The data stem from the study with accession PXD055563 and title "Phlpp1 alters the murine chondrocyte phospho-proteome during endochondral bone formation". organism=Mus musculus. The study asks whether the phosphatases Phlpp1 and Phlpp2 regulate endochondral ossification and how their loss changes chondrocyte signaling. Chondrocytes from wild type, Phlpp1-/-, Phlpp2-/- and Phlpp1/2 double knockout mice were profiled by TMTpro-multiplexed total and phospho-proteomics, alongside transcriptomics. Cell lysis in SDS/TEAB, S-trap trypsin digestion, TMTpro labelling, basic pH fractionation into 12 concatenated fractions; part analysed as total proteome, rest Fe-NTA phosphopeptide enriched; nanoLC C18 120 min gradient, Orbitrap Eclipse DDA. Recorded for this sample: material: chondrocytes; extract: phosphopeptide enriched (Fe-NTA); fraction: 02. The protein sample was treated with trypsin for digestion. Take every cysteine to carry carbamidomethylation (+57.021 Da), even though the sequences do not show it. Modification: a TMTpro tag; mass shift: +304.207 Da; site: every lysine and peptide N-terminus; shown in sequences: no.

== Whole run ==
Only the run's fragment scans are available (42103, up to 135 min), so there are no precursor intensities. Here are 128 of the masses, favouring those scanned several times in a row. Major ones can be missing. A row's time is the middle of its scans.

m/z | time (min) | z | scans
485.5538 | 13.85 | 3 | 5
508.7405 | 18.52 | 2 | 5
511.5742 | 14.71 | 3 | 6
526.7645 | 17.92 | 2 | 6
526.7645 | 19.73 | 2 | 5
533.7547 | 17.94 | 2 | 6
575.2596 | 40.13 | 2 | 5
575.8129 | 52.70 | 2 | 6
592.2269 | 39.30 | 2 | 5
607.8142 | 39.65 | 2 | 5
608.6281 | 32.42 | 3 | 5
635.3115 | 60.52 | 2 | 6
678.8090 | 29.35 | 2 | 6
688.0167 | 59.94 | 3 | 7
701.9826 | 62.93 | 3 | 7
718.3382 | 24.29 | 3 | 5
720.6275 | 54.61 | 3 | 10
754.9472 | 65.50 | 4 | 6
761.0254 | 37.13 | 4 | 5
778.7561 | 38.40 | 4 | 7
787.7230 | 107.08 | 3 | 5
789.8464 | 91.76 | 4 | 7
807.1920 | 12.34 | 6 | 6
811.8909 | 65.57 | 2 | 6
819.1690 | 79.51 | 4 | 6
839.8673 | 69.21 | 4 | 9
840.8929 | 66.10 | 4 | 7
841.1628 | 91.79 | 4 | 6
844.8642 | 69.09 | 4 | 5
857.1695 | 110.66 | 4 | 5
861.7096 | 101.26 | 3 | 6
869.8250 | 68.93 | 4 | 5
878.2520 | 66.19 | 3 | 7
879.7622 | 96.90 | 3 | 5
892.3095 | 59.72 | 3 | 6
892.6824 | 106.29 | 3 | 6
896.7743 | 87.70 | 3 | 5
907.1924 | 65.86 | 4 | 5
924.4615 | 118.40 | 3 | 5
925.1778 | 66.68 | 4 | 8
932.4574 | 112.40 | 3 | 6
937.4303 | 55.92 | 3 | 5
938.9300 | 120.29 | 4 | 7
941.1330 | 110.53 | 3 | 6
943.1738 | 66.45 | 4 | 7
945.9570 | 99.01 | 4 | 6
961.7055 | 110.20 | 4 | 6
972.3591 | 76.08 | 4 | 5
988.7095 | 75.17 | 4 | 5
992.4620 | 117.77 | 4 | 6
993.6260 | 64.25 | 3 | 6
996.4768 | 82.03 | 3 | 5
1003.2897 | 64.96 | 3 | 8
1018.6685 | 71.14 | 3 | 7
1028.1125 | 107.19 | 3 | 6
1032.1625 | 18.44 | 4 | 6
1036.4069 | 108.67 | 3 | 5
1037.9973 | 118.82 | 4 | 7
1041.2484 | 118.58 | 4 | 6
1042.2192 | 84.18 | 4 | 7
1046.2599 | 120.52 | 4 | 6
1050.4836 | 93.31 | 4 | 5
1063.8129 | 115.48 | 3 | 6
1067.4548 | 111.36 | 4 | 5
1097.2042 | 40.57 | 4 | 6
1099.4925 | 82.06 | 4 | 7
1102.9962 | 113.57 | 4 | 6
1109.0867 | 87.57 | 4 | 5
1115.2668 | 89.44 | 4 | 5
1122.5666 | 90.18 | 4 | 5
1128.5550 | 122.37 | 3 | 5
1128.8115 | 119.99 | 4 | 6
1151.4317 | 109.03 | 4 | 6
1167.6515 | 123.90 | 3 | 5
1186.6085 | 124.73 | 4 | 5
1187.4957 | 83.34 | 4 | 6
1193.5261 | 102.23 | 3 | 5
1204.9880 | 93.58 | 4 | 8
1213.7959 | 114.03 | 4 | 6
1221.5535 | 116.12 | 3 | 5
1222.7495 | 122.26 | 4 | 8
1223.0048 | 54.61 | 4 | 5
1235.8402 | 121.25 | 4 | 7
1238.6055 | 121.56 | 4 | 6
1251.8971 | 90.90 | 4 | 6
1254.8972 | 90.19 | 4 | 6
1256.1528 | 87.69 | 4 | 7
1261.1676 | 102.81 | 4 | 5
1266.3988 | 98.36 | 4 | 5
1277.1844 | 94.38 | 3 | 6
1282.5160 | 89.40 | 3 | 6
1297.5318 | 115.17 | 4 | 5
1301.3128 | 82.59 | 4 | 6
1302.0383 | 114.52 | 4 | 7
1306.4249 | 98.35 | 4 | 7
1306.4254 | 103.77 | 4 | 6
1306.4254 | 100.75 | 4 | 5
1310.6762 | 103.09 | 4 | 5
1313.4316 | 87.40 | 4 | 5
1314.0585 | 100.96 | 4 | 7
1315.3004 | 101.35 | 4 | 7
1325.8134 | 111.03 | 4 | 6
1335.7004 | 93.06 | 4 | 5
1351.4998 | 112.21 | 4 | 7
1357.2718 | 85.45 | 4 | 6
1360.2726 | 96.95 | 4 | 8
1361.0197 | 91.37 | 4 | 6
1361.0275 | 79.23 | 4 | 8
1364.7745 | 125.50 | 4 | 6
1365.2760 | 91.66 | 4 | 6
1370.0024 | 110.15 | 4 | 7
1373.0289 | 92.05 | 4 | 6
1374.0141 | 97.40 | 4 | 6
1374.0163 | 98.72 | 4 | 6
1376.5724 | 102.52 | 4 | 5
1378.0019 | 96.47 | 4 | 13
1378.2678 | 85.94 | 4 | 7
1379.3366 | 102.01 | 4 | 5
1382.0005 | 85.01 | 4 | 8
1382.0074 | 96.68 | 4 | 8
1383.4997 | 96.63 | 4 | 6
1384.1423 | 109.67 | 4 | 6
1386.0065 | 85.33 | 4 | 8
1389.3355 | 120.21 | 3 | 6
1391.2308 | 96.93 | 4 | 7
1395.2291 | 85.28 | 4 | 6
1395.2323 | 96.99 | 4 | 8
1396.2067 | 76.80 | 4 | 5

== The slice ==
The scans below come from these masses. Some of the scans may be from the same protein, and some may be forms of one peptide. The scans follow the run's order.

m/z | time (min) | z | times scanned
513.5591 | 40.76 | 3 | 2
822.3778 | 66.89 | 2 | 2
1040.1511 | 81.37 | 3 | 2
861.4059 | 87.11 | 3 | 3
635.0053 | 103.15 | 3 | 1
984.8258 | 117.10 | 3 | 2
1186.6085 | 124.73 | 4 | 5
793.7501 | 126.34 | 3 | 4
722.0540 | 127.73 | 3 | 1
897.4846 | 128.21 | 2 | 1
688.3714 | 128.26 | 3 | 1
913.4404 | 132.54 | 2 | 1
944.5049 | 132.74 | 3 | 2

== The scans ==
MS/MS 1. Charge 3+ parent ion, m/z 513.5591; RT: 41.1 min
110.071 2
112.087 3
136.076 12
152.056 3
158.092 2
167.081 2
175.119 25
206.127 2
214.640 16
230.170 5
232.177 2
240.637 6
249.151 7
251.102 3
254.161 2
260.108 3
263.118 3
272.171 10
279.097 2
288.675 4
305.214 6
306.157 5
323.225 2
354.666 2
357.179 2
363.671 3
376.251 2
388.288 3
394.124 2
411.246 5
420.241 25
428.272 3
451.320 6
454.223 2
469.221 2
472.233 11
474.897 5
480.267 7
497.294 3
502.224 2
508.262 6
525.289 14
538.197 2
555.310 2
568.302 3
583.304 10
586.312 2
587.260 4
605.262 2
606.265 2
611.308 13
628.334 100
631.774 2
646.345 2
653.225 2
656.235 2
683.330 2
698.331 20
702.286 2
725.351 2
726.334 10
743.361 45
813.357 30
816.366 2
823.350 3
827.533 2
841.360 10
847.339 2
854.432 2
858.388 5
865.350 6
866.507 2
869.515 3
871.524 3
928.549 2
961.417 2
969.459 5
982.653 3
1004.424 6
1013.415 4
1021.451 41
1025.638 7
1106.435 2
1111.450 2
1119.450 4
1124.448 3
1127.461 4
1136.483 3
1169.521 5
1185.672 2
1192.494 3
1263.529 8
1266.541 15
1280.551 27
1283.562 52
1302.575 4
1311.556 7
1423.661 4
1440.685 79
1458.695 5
Putative IDs:
- DYDDMS[Phospho]PRR | 98%
From: Heterogeneous nuclear ribonucleoprotein K (Hnrnpk, P61979)
Fragment annotation:
  112.09 immonium R-NH3
  136.08 immonium Y
  158.09 y_1-NH3
  175.12 y_1
  206.13 y_3-NH3²⁺
  214.64 y_3²⁺
  249.15 y_4-H3PO4²⁺
  251.10 internal-YD-CO
  254.16 internal-PR
  279.10 internal-YD
  305.21 intact tag
  394.12 internal-YDD
  411.25 y_3-NH3
  420.24 b_1
  428.27 y_3
  497.29 y_4-H3PO4
  555.31 a_2
  583.30 b_2
  628.33 y_5-H3PO4
  698.33 b_3
  743.36 y_6-H3PO4
  813.36 b_4
  858.39 y_7-H3PO4
  1013.42 b_6-H3PO4
  1021.45 y_8-H3PO4

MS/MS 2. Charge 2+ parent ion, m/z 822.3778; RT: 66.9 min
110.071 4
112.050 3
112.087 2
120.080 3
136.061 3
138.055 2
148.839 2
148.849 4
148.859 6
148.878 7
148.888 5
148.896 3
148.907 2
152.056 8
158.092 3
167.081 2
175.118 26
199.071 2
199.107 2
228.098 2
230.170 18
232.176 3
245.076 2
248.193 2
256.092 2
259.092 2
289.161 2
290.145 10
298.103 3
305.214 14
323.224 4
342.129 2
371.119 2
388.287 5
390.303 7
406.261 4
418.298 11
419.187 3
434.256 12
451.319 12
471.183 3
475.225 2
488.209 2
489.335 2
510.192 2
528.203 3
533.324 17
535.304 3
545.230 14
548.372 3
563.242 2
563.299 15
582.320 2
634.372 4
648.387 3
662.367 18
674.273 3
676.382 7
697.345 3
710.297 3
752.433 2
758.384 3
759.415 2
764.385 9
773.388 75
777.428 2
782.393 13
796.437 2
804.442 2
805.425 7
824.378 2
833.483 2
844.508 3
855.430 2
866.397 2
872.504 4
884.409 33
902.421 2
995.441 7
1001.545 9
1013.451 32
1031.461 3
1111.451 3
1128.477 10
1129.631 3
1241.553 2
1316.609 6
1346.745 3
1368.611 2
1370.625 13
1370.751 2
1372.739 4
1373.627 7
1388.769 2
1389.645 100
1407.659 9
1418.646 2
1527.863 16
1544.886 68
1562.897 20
Putative IDs:
- IDEPLEGS[Phospho]EDR | 99%
From: Heterogeneous nuclear ribonucleoprotein K (Hnrnpk, P61979)
Fragment annotation:
  112.09 immonium R-NH3
  158.09 y_1-NH3
  175.12 y_1
  290.15 y_2
  305.21 intact tag
  342.13 internal-DEP
  390.30 a_1
  418.30 b_1
  419.19 y_3
  488.21 y_4-H3PO4
  533.32 b_2
  545.23 y_5-H3PO4
  634.37 a_3
  662.37 b_3
  674.27 y_6-H3PO4
  759.42 b_4
  773.39 p-H3PO4²⁺
  844.51 a_5
  872.50 b_5
  884.41 y_8-H3PO4
  1001.55 b_6
  1013.45 y_9-H3PO4
  1128.48 y_10-H3PO4

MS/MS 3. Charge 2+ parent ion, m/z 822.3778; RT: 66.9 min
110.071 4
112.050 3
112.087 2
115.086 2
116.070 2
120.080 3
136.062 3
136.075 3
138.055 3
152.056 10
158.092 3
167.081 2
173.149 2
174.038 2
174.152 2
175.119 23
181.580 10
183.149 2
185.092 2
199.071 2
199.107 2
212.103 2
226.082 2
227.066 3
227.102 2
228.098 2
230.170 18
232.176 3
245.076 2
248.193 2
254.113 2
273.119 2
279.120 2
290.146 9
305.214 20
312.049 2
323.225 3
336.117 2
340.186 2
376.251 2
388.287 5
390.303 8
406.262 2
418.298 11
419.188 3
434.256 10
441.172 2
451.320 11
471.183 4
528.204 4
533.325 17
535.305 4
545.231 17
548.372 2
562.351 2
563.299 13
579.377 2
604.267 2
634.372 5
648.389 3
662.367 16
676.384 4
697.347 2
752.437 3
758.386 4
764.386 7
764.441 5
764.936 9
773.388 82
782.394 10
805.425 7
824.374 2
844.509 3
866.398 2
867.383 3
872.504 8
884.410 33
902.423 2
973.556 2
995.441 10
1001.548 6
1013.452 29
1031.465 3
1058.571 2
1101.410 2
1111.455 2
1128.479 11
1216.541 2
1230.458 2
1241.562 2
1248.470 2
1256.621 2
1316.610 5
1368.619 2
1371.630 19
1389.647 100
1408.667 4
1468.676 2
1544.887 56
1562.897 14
Same precursor as scan 2 and at about the same time. Shared peaks include that scan's b_1, b_2, b_3, b_5, b_6, y_1, y_2 and y_3.
Putative IDs:
- IDEPLEGS[Phospho]EDR | 99%
From: Heterogeneous nuclear ribonucleoprotein K (Hnrnpk, P61979)
Fragment annotation:
  112.09 immonium R-NH3
  158.09 y_1-NH3
  175.12 y_1
  273.12 y_2-NH3
  290.15 y_2
  305.21 intact tag
  340.19 internal-EPL
  390.30 a_1
  418.30 b_1
  419.19 y_3
  533.33 b_2
  545.23 y_5-H3PO4
  634.37 a_3
  662.37 b_3
  773.39 p-H3PO4²⁺
  844.51 a_5
  872.50 b_5
  884.41 y_8-H3PO4
  973.56 a_6
  1001.55 b_6
  1013.45 y_9-H3PO4
  1058.57 b_7
  1128.48 y_10-H3PO4
  1256.62 b_9-H3PO4

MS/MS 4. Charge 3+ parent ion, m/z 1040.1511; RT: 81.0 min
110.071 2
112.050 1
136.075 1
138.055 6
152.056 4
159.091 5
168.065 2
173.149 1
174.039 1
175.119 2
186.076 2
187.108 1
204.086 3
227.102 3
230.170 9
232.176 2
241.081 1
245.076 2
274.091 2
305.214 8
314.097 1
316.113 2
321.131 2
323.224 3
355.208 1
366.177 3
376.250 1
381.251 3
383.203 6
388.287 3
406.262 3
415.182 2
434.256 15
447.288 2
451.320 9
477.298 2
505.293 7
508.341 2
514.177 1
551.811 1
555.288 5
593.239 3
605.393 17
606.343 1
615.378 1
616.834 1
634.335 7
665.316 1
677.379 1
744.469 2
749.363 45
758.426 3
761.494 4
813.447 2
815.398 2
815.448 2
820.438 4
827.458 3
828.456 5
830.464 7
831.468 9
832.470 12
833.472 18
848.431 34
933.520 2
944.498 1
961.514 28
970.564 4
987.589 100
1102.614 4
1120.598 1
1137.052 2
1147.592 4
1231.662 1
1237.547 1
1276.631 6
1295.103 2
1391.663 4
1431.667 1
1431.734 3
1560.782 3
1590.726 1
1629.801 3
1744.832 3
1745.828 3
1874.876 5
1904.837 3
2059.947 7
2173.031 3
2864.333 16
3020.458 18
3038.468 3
Putative IDs:
- EAEDVIWEDS[Phospho]EAEEDPERPGK | 99%
From: Ribonuclease H2 subunit A (Rnaseh2a, Q9CWY8)
Fragment annotation:
  159.09 immonium W
  227.10 internal-PE
  245.08 internal-ED
  305.21 intact tag
  316.11 internal-AED
  381.25 y_4²⁺
  383.20 internal-PER
  406.26 a_1
  415.18 internal-AEDV
  434.26 b_1
  451.32 y_1
  477.30 a_2
  505.29 b_2
  508.34 y_2
  551.81 y_7²⁺
  605.39 y_3
  606.34 a_3
  634.34 b_3
  744.47 y_4-NH3
  749.36 b_4
  761.49 y_4
  815.40 y_12-H3PO4²⁺
  820.44 a_5
  848.43 b_5
  933.52 a_6
  961.51 b_6
  970.56 y_6-NH3
  987.59 y_6
  1102.61 y_7
  1147.59 b_7
  1231.66 y_8
  1276.63 b_8
  1391.66 b_9
  1431.73 y_10
  1560.78 y_11
  1629.80 y_12-H3PO4
  1744.83 y_13-H3PO4
  1745.83 y_13-H3PO4+i
  2059.95 y_15-H3PO4
  2173.03 y_16-H3PO4

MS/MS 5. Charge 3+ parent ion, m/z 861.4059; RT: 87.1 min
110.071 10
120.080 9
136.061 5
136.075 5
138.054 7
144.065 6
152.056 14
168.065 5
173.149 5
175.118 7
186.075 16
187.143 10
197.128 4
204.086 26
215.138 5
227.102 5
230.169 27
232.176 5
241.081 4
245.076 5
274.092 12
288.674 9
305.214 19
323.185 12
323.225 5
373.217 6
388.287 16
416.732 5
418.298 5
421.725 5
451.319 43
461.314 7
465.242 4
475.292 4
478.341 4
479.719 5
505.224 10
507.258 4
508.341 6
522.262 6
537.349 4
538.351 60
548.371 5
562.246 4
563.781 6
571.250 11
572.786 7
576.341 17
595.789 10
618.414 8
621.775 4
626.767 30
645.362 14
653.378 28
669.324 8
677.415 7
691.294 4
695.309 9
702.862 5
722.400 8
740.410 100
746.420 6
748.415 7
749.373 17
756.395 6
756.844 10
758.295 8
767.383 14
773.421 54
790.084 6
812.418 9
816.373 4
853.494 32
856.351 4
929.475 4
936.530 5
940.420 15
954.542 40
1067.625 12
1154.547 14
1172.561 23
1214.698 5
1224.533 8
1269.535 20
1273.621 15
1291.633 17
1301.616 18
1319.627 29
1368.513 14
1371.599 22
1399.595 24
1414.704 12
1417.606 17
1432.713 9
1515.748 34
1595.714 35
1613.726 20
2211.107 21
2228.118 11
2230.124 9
Putative IDs:
- RDS[Phospho]QSS[Phospho]NEFLTISDSK | 85%
- RDS[Phospho]QS[Phospho]SNEFLTISDSK | 15%
From: BMP-2-inducible protein kinase (Bmp2k, Q91Z96)
Fragment annotation, taking the likeliest candidate:
  120.08 immonium F
  288.67 b_2²⁺
  305.21 intact tag
  323.19 b_3-H3PO4²⁺
  451.32 y_1
  461.31 b_1
  475.29 internal-FLTI
  479.72 b_5²⁺
  538.35 y_2
  571.25 b_7-H3PO4²⁺
  576.34 b_2
  645.36 b_3-H3PO4
  653.38 y_3
  722.40 y_4-H2O
  740.41 y_4
  758.30 b_9²⁺
  773.42 b_4-H3PO4
  816.37 b_11-H3PO4²⁺
  853.49 y_5
  856.35 b_11-H2O²⁺
  936.53 y_6-H2O
  940.42 b_5-H2O
  954.54 y_6
  1067.63 y_7
  1214.70 y_8
  1368.51 b_8
  1417.61 b_9-H3PO4

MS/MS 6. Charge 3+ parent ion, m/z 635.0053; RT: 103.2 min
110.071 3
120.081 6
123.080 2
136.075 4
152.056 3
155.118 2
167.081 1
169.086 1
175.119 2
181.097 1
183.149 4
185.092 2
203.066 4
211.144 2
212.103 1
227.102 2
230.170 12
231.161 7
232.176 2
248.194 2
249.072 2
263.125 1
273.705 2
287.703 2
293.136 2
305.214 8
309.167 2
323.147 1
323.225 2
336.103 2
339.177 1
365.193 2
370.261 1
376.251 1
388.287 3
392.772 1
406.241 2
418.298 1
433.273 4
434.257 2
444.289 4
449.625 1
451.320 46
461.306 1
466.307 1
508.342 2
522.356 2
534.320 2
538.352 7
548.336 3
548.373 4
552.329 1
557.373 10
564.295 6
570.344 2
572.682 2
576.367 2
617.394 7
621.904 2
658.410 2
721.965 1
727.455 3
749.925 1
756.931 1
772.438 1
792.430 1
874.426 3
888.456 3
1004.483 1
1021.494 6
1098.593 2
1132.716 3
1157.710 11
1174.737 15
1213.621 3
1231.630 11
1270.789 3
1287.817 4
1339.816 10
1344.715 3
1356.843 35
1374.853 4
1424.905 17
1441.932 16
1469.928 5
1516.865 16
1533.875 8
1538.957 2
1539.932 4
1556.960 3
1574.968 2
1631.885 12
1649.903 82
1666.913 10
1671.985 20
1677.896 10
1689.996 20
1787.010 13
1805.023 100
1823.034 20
Putative IDs:
- RLPIFSRLS[Phospho]ISDD | 90%
- RLPIFSRLSIS[Phospho]DD | 10%
From: mRNA decay activator protein ZFP36L1 (Zfp36l1, P23950) (or a close relative)
Fragment annotation, taking the likeliest candidate:
  120.08 immonium F
  231.16 b_1²⁺
  249.07 y_2
  287.70 b_2²⁺
  305.21 intact tag
  336.10 y_3
  392.77 b_4²⁺
  466.31 b_5²⁺
  557.37 b_2-NH3
  874.43 y_8-H3PO4
  1021.49 y_9-H3PO4
  1157.71 b_7-NH3
  1174.74 b_7
  1231.63 y_11-H3PO4
  1270.79 b_8-NH3
  1287.82 b_8
  1344.72 y_12-H3PO4
  1356.84 b_9-H3PO4
  1469.93 b_10-H3PO4
  1556.96 b_11-H3PO4
  1671.99 b_12-H3PO4

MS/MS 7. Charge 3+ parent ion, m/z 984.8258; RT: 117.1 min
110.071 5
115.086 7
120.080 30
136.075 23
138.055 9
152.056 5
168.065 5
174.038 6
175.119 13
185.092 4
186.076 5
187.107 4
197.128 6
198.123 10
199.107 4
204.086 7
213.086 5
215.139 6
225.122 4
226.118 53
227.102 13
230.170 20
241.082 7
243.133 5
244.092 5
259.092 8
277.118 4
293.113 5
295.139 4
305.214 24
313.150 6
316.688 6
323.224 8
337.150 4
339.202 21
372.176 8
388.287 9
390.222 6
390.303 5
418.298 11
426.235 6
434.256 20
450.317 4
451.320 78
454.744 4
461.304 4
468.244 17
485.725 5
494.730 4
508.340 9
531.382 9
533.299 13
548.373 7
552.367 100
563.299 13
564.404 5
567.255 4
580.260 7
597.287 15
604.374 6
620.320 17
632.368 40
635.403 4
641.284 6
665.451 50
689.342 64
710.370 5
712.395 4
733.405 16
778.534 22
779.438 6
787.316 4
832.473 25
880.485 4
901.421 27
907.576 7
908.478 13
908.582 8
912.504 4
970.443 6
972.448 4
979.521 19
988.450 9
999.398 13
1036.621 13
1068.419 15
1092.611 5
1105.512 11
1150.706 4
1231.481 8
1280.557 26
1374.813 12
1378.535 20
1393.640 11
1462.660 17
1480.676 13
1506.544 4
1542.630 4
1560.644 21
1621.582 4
Putative IDs:
- EEGS[Phospho]PDSYELSPQLEELITK | 99%
From: Retinoic acid receptor gamma (Rarg, P18911)
Fragment annotation:
  136.08 immonium Y
  185.09 internal-SP
  197.13 internal-IT-H2O
  198.12 internal-PQ-CO
  213.09 internal-PD
  215.14 internal-IT
  225.12 internal-EL-H2O
  226.12 internal-PQ
  241.08 internal-EE-H2O
  243.13 internal-EL
  259.09 internal-EE
  293.11 internal-YE
  295.14 internal-SPQ-H2O
  305.21 intact tag
  313.15 internal-SPQ
  339.20 internal-PQL
  372.18 internal-LEE
  426.24 internal-LSPQ
  434.26 b_1
  451.32 y_1
  468.24 internal-PQLE
  552.37 y_2
  563.30 b_2
  597.29 internal-PQLEE
  620.32 b_3
  665.45 y_3
  689.34 b_4-H3PO4
  710.37 internal-PQLEEL
  778.53 y_4
  787.32 b_4
  901.42 b_6-H3PO4
  907.58 y_5
  908.58 y_5+i
  988.45 b_7-H3PO4
  999.40 b_6
  1036.62 y_6
  1068.42 b_7-H2O
  1231.48 b_8-H2O
  1280.56 b_9-H3PO4
  1374.81 y_9
  1378.54 b_9
  1393.64 b_10-H3PO4
  1480.68 b_11-H3PO4
  1560.64 b_11-H2O

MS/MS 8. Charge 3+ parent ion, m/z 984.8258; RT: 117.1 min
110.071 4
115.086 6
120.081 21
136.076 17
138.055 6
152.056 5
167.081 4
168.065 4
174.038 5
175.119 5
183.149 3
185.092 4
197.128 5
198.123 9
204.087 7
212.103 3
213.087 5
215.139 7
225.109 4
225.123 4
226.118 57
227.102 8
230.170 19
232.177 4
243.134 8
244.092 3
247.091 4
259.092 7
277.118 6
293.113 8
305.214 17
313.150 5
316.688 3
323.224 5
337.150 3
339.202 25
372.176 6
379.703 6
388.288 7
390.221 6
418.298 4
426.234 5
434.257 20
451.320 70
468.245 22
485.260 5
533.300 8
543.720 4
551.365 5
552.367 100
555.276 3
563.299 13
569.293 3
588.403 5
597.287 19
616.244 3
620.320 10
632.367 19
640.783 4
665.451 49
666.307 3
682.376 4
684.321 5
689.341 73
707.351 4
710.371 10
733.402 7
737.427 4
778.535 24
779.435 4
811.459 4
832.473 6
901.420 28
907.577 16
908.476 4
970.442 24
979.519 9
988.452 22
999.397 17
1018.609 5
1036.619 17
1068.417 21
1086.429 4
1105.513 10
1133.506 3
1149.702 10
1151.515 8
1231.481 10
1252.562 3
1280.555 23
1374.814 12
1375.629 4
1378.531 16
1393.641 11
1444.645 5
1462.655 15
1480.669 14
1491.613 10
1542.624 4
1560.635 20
Same precursor as scan 7 and at about the same time. Recurring here: that scan's b_9, y_1, y_2, y_3, y_4, y_5, y_6 and y_9.
Putative IDs:
- EEGS[Phospho]PDSYELSPQLEELITK | 99%
From: Retinoic acid receptor gamma (Rarg, P18911)
Fragment annotation:
  136.08 immonium Y
  167.08 internal-SP-H2O
  185.09 internal-SP
  197.13 internal-IT-H2O
  198.12 internal-PQ-CO
  213.09 internal-PD
  215.14 internal-IT
  225.12 internal-EL-H2O
  226.12 internal-PQ
  243.13 internal-EL
  259.09 internal-EE
  293.11 internal-YE
  305.21 intact tag
  313.15 internal-SPQ
  339.20 internal-PQL
  372.18 internal-LEE
  426.23 internal-LSPQ
  434.26 b_1
  451.32 y_1
  468.25 internal-PQLE
  485.26 internal-LEEL
  552.37 y_2
  563.30 b_2
  597.29 internal-PQLEE
  620.32 b_3
  665.45 y_3
  689.34 b_4-H3PO4
  710.37 internal-PQLEEL
  778.54 y_4
  901.42 b_6-H3PO4
  907.58 y_5
  988.45 b_7-H3PO4
  999.40 b_6
  1018.61 y_6-H2O
  1036.62 y_6
  1068.42 b_7-H2O
  1086.43 b_7
  1149.70 y_7
  1151.52 b_8-H3PO4
  1231.48 b_8-H2O
  1280.56 b_9-H3PO4
  1374.81 y_9
  1378.53 b_9
  1393.64 b_10-H3PO4
  1480.67 b_11-H3PO4
  1491.61 b_10
  1560.64 b_11-H2O

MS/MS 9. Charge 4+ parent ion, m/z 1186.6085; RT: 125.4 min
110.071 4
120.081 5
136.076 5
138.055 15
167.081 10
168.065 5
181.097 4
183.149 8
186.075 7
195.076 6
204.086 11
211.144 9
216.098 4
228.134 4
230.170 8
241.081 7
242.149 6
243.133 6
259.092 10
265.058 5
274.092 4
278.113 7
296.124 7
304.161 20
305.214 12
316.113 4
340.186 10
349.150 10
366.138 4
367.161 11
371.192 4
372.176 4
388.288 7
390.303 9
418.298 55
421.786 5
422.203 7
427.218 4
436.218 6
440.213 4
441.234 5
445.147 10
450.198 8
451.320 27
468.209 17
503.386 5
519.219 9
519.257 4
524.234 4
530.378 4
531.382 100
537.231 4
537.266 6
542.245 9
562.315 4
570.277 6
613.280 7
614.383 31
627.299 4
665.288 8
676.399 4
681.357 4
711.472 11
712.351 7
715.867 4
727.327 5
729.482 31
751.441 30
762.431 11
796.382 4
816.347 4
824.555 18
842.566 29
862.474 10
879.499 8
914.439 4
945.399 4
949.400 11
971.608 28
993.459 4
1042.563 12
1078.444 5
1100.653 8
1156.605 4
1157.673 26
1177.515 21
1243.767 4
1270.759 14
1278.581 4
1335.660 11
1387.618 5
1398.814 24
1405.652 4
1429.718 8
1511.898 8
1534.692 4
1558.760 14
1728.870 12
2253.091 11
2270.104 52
Putative IDs:
- IIPTLEEGLQLPS[Phospho]PTATSQLPLESDAVECLNYQHYK | 65%
- IIPTLEEGLQLPSPTATS[Phospho]QLPLESDAVECLNYQHYK | 15%
- IIPTLEEGLQLPSPT[Phospho]ATSQLPLESDAVECLNYQHYK | 10%
- IIPTLEEGLQLPSPTAT[Phospho]SQLPLESDAVECLNYQHYK | 5%
From: Heterogeneous nuclear ribonucleoprotein K (Hnrnpk, P61979)
Fragment annotation, taking the likeliest candidate:
  110.07 immonium H
  136.08 immonium Y
  183.15 internal-IP-CO
  211.14 internal-IP
  216.10 internal-SQ
  228.13 internal-LN
  241.08 internal-EE-H2O
  242.15 internal-LQ
  243.13 internal-LE
  259.09 internal-EE
  265.06 internal-PS[Phospho]
  278.11 internal-NY
  305.21 intact tag
  316.11 internal-EEG
  340.19 internal-PLE
  371.19 internal-PTAT
  372.18 internal-LEE
  390.30 a_1
  418.30 b_1
  427.22 internal-PLES
  441.23 internal-PTLE
  451.32 y_1
  503.39 a_2
  519.26 internal-LNYQ
  531.38 b_2
  542.25 internal-PLESD
  570.28 internal-PTLEE
  613.28 internal-PLESDA
  614.38 y_2
  627.30 internal-PTLEEG
  711.47 b_4-H2O
  729.48 b_4
  751.44 y_3
  824.56 b_5-H2O
  842.57 b_5
  862.47 y_4-NH3
  879.50 y_4
  971.61 b_6
  1042.56 y_5
  1100.65 b_7
  1156.61 y_6
  1157.67 b_8
  1270.76 b_9
  1398.81 b_10
  1429.72 y_8
  1511.90 b_11
  1558.76 y_9
  1728.87 y_11
  2253.09 y_16-NH3
  2270.10 y_16

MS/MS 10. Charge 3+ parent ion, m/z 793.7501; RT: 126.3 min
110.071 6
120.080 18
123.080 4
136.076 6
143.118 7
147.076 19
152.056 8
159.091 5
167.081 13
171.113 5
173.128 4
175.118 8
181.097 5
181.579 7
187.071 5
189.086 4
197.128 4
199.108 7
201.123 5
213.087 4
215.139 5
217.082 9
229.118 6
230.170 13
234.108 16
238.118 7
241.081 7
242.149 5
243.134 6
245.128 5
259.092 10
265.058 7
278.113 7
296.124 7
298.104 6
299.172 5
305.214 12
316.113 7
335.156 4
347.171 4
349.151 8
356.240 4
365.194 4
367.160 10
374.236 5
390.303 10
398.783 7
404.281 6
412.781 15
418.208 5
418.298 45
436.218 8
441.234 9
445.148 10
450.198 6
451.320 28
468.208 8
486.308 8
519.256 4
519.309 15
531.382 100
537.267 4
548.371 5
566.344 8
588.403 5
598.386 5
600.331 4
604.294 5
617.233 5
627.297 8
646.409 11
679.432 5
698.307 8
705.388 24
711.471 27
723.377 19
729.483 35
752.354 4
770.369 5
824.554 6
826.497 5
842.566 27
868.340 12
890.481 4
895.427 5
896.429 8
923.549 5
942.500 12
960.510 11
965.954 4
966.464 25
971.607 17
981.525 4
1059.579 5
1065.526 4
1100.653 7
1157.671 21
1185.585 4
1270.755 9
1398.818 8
Putative IDs:
- IIPTLEEGLQLPS[Phospho]PTATSQ | 98%
From: Heterogeneous nuclear ribonucleoprotein K (Hnrnpk, P61979)
Fragment annotation:
  147.08 y_1
  217.08 y_2-NH3
  234.11 y_2
  298.10 internal-EEG-H2O
  299.17 internal-GLQ
  305.21 intact tag
  316.11 internal-EEG
  335.16 y_3
  390.30 a_1
  418.30 b_1
  441.23 internal-PTLE
  531.38 b_2
  604.29 y_6
  627.30 internal-PTLEEG
  711.47 b_4-H2O
  729.48 b_4
  770.37 y_8-H3PO4
  824.55 b_5-H2O
  842.57 b_5
  868.34 y_8
  971.61 b_6
  1100.65 b_7
  1157.67 b_8
  1270.76 b_9
  1398.82 b_10

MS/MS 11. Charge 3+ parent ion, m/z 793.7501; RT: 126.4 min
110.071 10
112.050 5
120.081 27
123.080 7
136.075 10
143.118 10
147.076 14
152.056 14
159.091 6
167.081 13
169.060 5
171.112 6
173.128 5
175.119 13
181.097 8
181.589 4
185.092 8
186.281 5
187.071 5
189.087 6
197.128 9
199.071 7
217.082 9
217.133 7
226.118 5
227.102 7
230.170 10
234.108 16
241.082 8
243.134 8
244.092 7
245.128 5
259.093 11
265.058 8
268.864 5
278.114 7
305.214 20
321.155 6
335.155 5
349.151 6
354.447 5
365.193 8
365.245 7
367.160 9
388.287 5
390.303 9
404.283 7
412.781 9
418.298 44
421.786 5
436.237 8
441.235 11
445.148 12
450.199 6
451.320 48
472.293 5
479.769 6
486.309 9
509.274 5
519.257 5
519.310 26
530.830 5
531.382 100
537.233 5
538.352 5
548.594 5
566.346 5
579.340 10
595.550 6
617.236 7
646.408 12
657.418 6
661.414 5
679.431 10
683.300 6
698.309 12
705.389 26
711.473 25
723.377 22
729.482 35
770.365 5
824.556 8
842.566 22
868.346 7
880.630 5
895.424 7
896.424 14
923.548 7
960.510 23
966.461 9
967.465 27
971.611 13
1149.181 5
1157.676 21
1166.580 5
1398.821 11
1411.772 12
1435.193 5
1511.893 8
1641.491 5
Same precursor as scan 10 and at about the same time. Shared peaks include that scan's b_5, b_6, b_8, b_10, y_1, y_2, y_3 and y_8.
Putative IDs:
- IIPTLEEGLQLPS[Phospho]PTATSQ | 85%
- IIPTLEEGLQLPSPT[Phospho]ATSQ | 10%
From: Heterogeneous nuclear ribonucleoprotein K (Hnrnpk, P61979)
Fragment annotation, taking the likeliest candidate:
  147.08 y_1
  217.08 y_2-NH3
  234.11 y_2
  305.21 intact tag
  335.16 y_3
  390.30 a_1
  418.30 b_1
  441.24 internal-PTLE
  531.38 b_2
  711.47 b_4-H2O
  729.48 b_4
  770.37 y_8-H3PO4
  824.56 b_5-H2O
  842.57 b_5
  868.35 y_8
  971.61 b_6
  1157.68 b_8
  1398.82 b_10
  1511.89 b_11

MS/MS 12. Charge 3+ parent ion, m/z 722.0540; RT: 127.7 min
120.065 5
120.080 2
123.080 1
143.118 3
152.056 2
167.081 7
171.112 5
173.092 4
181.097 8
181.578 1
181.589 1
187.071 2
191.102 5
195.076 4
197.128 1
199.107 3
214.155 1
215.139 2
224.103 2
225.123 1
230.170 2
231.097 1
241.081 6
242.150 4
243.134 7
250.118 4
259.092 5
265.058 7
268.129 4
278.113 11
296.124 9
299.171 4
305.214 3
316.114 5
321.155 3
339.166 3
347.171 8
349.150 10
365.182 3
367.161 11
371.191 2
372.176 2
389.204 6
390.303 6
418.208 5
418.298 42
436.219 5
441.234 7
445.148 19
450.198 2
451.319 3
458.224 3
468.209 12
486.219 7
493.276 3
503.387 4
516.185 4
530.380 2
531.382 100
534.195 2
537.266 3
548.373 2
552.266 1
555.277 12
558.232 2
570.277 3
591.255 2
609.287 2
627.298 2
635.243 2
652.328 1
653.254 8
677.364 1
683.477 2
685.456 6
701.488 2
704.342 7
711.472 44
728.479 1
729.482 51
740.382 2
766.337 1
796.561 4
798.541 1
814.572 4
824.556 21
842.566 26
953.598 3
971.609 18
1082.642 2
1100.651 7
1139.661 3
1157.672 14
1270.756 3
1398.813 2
Against scan 10, this peptide measures about 215.09 Da lighter. The peaks in common include that scan's b_2, b_4, b_5, b_6, b_7, b_8, b_9 and b_10. Shifted by that mass: scan 10's y_3 to 120.07 (y_1 here), y_6 to 389.20 (y_4 here), y_8 to 653.25 (y_6 here).
Putative IDs:
- IIPTLEEGLQLPS[Phospho]PTAT | 99%
From: Heterogeneous nuclear ribonucleoprotein K (Hnrnpk, P61979)
Fragment annotation:
  120.07 y_1
  143.12 internal-GL-CO
  171.11 internal-GL
  173.09 y_2-H2O
  181.10 internal-PT-H2O
  187.07 internal-EG
  191.10 y_2
  197.13 internal-TL-H2O
  199.11 internal-PT
  214.16 internal-LQ-CO
  215.14 internal-TL
  225.12 internal-LE-H2O
  231.10 internal-EE-CO
  241.08 internal-EE-H2O
  242.15 internal-LQ
  243.13 internal-LE
  259.09 internal-EE
  265.06 internal-PS[Phospho]
  299.17 internal-GLQ
  305.21 intact tag
  316.11 internal-EEG
  371.19 y_4-H2O
  372.18 internal-LEE
  389.20 y_4
  390.30 a_1
  418.30 b_1
  441.23 internal-PTLE
  458.22 y_5-H3PO4
  503.39 a_2
  531.38 b_2
  534.20 internal-PS[Phospho]PTA
  555.28 y_6-H3PO4
  570.28 internal-PTLEE
  627.30 internal-PTLEEG
  635.24 y_6-H2O
  653.25 y_6
  701.49 a_4
  711.47 b_4-H2O
  729.48 b_4
  766.34 y_7
  814.57 a_5
  824.56 b_5-H2O
  842.57 b_5
  953.60 b_6-H2O
  971.61 b_6
  1082.64 b_7-H2O
  1100.65 b_7
  1139.66 b_8-H2O
  1157.67 b_8
  1270.76 b_9
  1398.81 b_10

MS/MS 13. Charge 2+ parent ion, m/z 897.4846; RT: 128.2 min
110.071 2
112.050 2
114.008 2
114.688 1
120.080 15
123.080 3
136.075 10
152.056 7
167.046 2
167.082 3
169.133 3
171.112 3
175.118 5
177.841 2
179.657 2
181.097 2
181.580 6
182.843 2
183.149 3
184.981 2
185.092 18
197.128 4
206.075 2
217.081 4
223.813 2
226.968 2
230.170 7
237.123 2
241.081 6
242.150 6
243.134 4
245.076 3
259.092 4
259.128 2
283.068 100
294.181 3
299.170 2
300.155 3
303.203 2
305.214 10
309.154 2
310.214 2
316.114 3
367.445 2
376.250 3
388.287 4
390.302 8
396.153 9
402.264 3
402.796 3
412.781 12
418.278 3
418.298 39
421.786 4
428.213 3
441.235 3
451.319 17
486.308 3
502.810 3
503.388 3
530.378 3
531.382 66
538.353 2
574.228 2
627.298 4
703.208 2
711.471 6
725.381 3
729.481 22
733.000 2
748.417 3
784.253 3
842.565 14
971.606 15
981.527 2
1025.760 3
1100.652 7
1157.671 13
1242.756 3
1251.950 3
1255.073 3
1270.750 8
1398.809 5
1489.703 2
Relative to scan 12, the neutral mass is about 370.19 Da lighter. Shared peaks include that scan's b_2, b_4, b_5, b_6, b_7, b_8, b_9 and b_10. Moved by the same mass: that scan's y_6 to 283.07 (y_2 here), y_7 to 396.15 (y_3 here).
Putative IDs:
- IIPTLEEGLQLPS[Phospho] | 99%
From: Heterogeneous nuclear ribonucleoprotein K (Hnrnpk, P61979)
Fragment annotation:
  171.11 internal-GL
  185.09 y_2-H3PO4
  241.08 internal-EE-H2O
  242.15 internal-LQ
  243.13 internal-LE
  259.09 internal-EE
  283.07 y_2
  299.17 internal-GLQ
  300.16 internal-EGL
  305.21 intact tag
  316.11 internal-EEG
  390.30 a_1
  396.15 y_3
  418.30 b_1
  428.21 internal-EGLQ
  441.24 internal-PTLE
  503.39 a_2
  531.38 b_2
  627.30 internal-PTLEEG
  711.47 b_4-H2O
  725.38 y_7-H3PO4
  729.48 b_4
  842.57 b_5
  971.61 b_6
  1100.65 b_7
  1157.67 b_8
  1242.76 a_9
  1270.75 b_9
  1398.81 b_10

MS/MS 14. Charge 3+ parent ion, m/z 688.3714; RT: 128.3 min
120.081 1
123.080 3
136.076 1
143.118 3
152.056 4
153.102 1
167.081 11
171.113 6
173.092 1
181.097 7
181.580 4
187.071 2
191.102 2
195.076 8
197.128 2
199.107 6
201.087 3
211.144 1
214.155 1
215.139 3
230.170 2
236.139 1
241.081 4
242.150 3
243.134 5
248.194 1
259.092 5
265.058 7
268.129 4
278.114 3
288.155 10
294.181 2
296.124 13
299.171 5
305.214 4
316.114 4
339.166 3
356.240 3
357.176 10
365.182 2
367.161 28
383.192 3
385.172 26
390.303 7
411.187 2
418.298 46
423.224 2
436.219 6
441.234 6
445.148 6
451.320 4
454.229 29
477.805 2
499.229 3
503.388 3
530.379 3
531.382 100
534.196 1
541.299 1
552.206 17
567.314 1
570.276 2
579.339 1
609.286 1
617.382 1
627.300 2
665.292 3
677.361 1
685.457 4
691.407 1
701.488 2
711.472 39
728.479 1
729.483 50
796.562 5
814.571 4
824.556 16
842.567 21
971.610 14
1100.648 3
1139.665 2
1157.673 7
Relative to scan 12, the neutral mass is about 101.05 Da lighter. Shared peaks include that scan's b_1, b_2, b_4, b_5, b_6, b_7 and b_8. Moved by the same mass: scan 12's y_4 to 288.16 (y_3 here), y_6 to 552.21 (y_5 here), y_7 to 665.29 (y_6 here).
Putative IDs:
- IIPTLEEGLQLPS[Phospho]PTA | 99%
From: Heterogeneous nuclear ribonucleoprotein K (Hnrnpk, P61979)
Fragment annotation:
  143.12 internal-GL-CO
  171.11 internal-GL
  173.09 y_2-H2O
  181.10 internal-PT-H2O
  187.07 internal-EG
  191.10 y_2
  197.13 internal-TL-H2O
  199.11 internal-PT
  211.14 internal-IP
  214.16 internal-LQ-CO
  215.14 internal-TL
  241.08 internal-EE-H2O
  242.15 internal-LQ
  243.13 internal-LE
  259.09 internal-EE
  265.06 internal-PS[Phospho]
  288.16 y_3
  299.17 internal-GLQ
  305.21 intact tag
  316.11 internal-EEG
  357.18 y_4-H3PO4
  390.30 a_1
  418.30 b_1
  441.23 internal-PTLE
  454.23 y_5-H3PO4
  503.39 a_2
  531.38 b_2
  534.20 y_5-H2O
  552.21 y_5
  567.31 y_6-H3PO4
  570.28 internal-PTLEE
  627.30 internal-PTLEEG
  665.29 y_6
  701.49 a_4
  711.47 b_4-H2O
  729.48 b_4
  814.57 a_5
  824.56 b_5-H2O
  842.57 b_5
  971.61 b_6
  1100.65 b_7
  1139.67 b_8-H2O
  1157.67 b_8

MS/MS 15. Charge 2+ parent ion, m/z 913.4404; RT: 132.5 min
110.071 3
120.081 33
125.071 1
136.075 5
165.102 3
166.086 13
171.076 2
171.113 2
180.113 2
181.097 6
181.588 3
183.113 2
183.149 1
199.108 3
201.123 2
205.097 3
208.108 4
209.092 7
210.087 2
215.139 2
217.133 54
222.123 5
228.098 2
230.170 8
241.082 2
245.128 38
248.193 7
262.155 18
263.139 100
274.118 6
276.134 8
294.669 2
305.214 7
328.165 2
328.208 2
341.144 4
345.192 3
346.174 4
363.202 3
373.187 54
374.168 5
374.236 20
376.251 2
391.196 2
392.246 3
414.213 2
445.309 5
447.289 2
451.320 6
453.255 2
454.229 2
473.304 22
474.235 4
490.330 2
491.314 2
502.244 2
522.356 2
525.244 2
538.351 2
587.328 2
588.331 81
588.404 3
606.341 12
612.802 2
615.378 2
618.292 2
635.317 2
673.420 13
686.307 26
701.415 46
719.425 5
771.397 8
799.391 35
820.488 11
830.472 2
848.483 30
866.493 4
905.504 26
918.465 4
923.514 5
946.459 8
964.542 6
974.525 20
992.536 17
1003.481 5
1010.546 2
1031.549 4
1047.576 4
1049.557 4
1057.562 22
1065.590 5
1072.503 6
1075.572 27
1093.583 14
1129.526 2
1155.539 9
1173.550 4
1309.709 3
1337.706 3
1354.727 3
Putative IDs:
- S[Phospho]VDIFGSTPFQPF | 99%
From: BMP-2-inducible protein kinase (Bmp2k, Q91Z96)
Fragment annotation:
  120.08 immonium F
  166.09 y_1
  171.11 internal-TP-CO
  181.10 internal-TP-H2O
  199.11 internal-TP
  205.10 internal-FG
  245.13 y_2-H2O
  263.14 y_2
  276.13 internal-FQ
  305.21 intact tag
  328.17 internal-TPF-H2O
  346.17 internal-TPF
  373.19 y_3-H2O
  374.17 y_3-NH3
  391.20 y_3
  473.30 b_2-H3PO4
  474.24 internal-TPFQ
  588.33 b_3-H3PO4
  618.29 y_5-NH3
  635.32 y_5
  686.31 b_3
  701.42 b_4-H3PO4
  771.40 a_4
  799.39 b_4
  848.48 b_5-H3PO4
  905.50 b_6-H3PO4
  918.47 a_5
  946.46 b_5
  992.54 b_7-H3PO4
  1003.48 b_6
  1072.50 b_7-H2O
  1093.58 b_8-H3PO4
  1173.55 b_8-H2O
  1337.71 b_10-H3PO4

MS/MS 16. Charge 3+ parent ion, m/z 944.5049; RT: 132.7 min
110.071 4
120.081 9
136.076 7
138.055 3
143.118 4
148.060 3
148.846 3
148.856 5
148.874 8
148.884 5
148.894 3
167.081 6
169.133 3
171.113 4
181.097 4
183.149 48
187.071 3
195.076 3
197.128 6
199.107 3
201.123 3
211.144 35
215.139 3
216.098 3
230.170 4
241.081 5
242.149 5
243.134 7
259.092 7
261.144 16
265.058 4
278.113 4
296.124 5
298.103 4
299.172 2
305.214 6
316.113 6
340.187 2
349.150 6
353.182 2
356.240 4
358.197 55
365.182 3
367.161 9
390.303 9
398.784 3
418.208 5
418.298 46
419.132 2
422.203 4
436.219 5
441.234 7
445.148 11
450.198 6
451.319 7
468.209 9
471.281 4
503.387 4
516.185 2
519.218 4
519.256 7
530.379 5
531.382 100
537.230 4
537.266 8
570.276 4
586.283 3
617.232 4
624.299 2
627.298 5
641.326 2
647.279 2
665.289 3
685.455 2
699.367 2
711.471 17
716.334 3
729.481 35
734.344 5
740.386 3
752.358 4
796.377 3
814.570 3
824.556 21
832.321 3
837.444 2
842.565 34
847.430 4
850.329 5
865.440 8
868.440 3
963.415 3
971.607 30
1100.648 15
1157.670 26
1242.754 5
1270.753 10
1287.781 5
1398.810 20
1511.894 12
Compared with scan 10, this peptide measures about 452.26 Da heavier. The peaks in common include scan 10's b_2, b_4, b_5, b_6, b_7, b_8, b_9 and b_10.
Putative IDs:
- IIPTLEEGLQLPS[Phospho]PTATSQLPLE | 60%
- IIPTLEEGLQLPSPTATS[Phospho]QLPLE | 20%
- IIPTLEEGLQLPSPTAT[Phospho]SQLPLE | 10%
- IIPTLEEGLQLPSPT[Phospho]ATSQLPLE | 5%
From: Heterogeneous nuclear ribonucleoprotein K (Hnrnpk, P61979)
Fragment annotation, taking the likeliest candidate:
  143.12 internal-GL-CO
  148.06 y_1
  171.11 internal-GL
  181.10 internal-PT-H2O
  183.15 internal-IP-CO
  187.07 internal-EG
  197.13 internal-TL-H2O
  199.11 internal-PT
  211.14 internal-IP
  215.14 internal-TL
  216.10 internal-SQ
  241.08 internal-EE-H2O
  242.15 internal-LQ
  243.13 y_2-H2O
  259.09 internal-EE
  261.14 y_2
  265.06 internal-PS[Phospho]
  298.10 internal-EEG-H2O
  299.17 internal-GLQ
  305.21 intact tag
  316.11 internal-EEG
  340.19 y_3-H2O
  358.20 y_3
  390.30 a_1
  418.30 b_1
  441.23 internal-PTLE
  471.28 y_4
  503.39 a_2
  531.38 b_2
  570.28 internal-PTLEE
  586.28 internal-PTATSQ
  627.30 internal-PTLEEG
  711.47 b_4-H2O
  729.48 b_4
  814.57 a_5
  824.56 b_5-H2O
  842.57 b_5
  971.61 b_6
  1100.65 b_7
  1157.67 b_8
  1242.75 a_9
  1270.75 b_9
  1398.81 b_10
  1511.89 b_11

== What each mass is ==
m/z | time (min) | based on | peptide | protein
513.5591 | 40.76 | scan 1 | DYDDMS[Phospho]PRR | Hnrnpk
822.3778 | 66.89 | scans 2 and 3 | IDEPLEGS[Phospho]EDR | Hnrnpk
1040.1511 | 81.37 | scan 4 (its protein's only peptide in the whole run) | EAEDVIWEDS[Phospho]EAEEDPERPGK | Rnaseh2a (rests on one peptide)
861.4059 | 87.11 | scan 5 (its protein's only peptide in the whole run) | RDS[Phospho]QSS[Phospho]NEFLTISDSK (site uncertain) | Bmp2k (rests on one peptide)
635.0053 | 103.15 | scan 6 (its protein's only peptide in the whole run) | RLPIFSRLS[Phospho]ISDD (site uncertain) | Zfp36l1 (or a close relative) (rests on one peptide)
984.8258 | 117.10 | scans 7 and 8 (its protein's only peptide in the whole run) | EEGS[Phospho]PDSYELSPQLEELITK | Rarg (rests on one peptide)
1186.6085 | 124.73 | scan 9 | IIPTLEEGLQLPS[Phospho]PTATSQLPLESDAVECLNYQHYK (site uncertain) | Hnrnpk
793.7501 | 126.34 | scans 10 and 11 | IIPTLEEGLQLPS[Phospho]PTATSQ | Hnrnpk
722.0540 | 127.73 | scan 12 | IIPTLEEGLQLPS[Phospho]PTAT | Hnrnpk
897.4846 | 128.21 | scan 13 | IIPTLEEGLQLPS[Phospho] | Hnrnpk
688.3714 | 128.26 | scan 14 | IIPTLEEGLQLPS[Phospho]PTA | Hnrnpk
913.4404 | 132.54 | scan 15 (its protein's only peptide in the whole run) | S[Phospho]VDIFGSTPFQPF | Bmp2k (rests on one peptide)
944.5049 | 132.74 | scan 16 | IIPTLEEGLQLPS[Phospho]PTATSQLPLE (site uncertain) | Hnrnpk

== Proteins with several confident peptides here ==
- Scans 1, 2, 3, 9, 10, 11, 12, 13, 14 and 16: 8 peptides of Heterogeneous nuclear ribonucleoprotein K (Hnrnpk, P61979). These scans cover residues 104-139, 279-287 and 423-433 of its 463 residues.
- Scans 5 and 15: 2 peptides of BMP-2-inducible protein kinase (Bmp2k, Q91Z96). These scans cover residues 908-920 and 1008-1023 of its 1138 residues.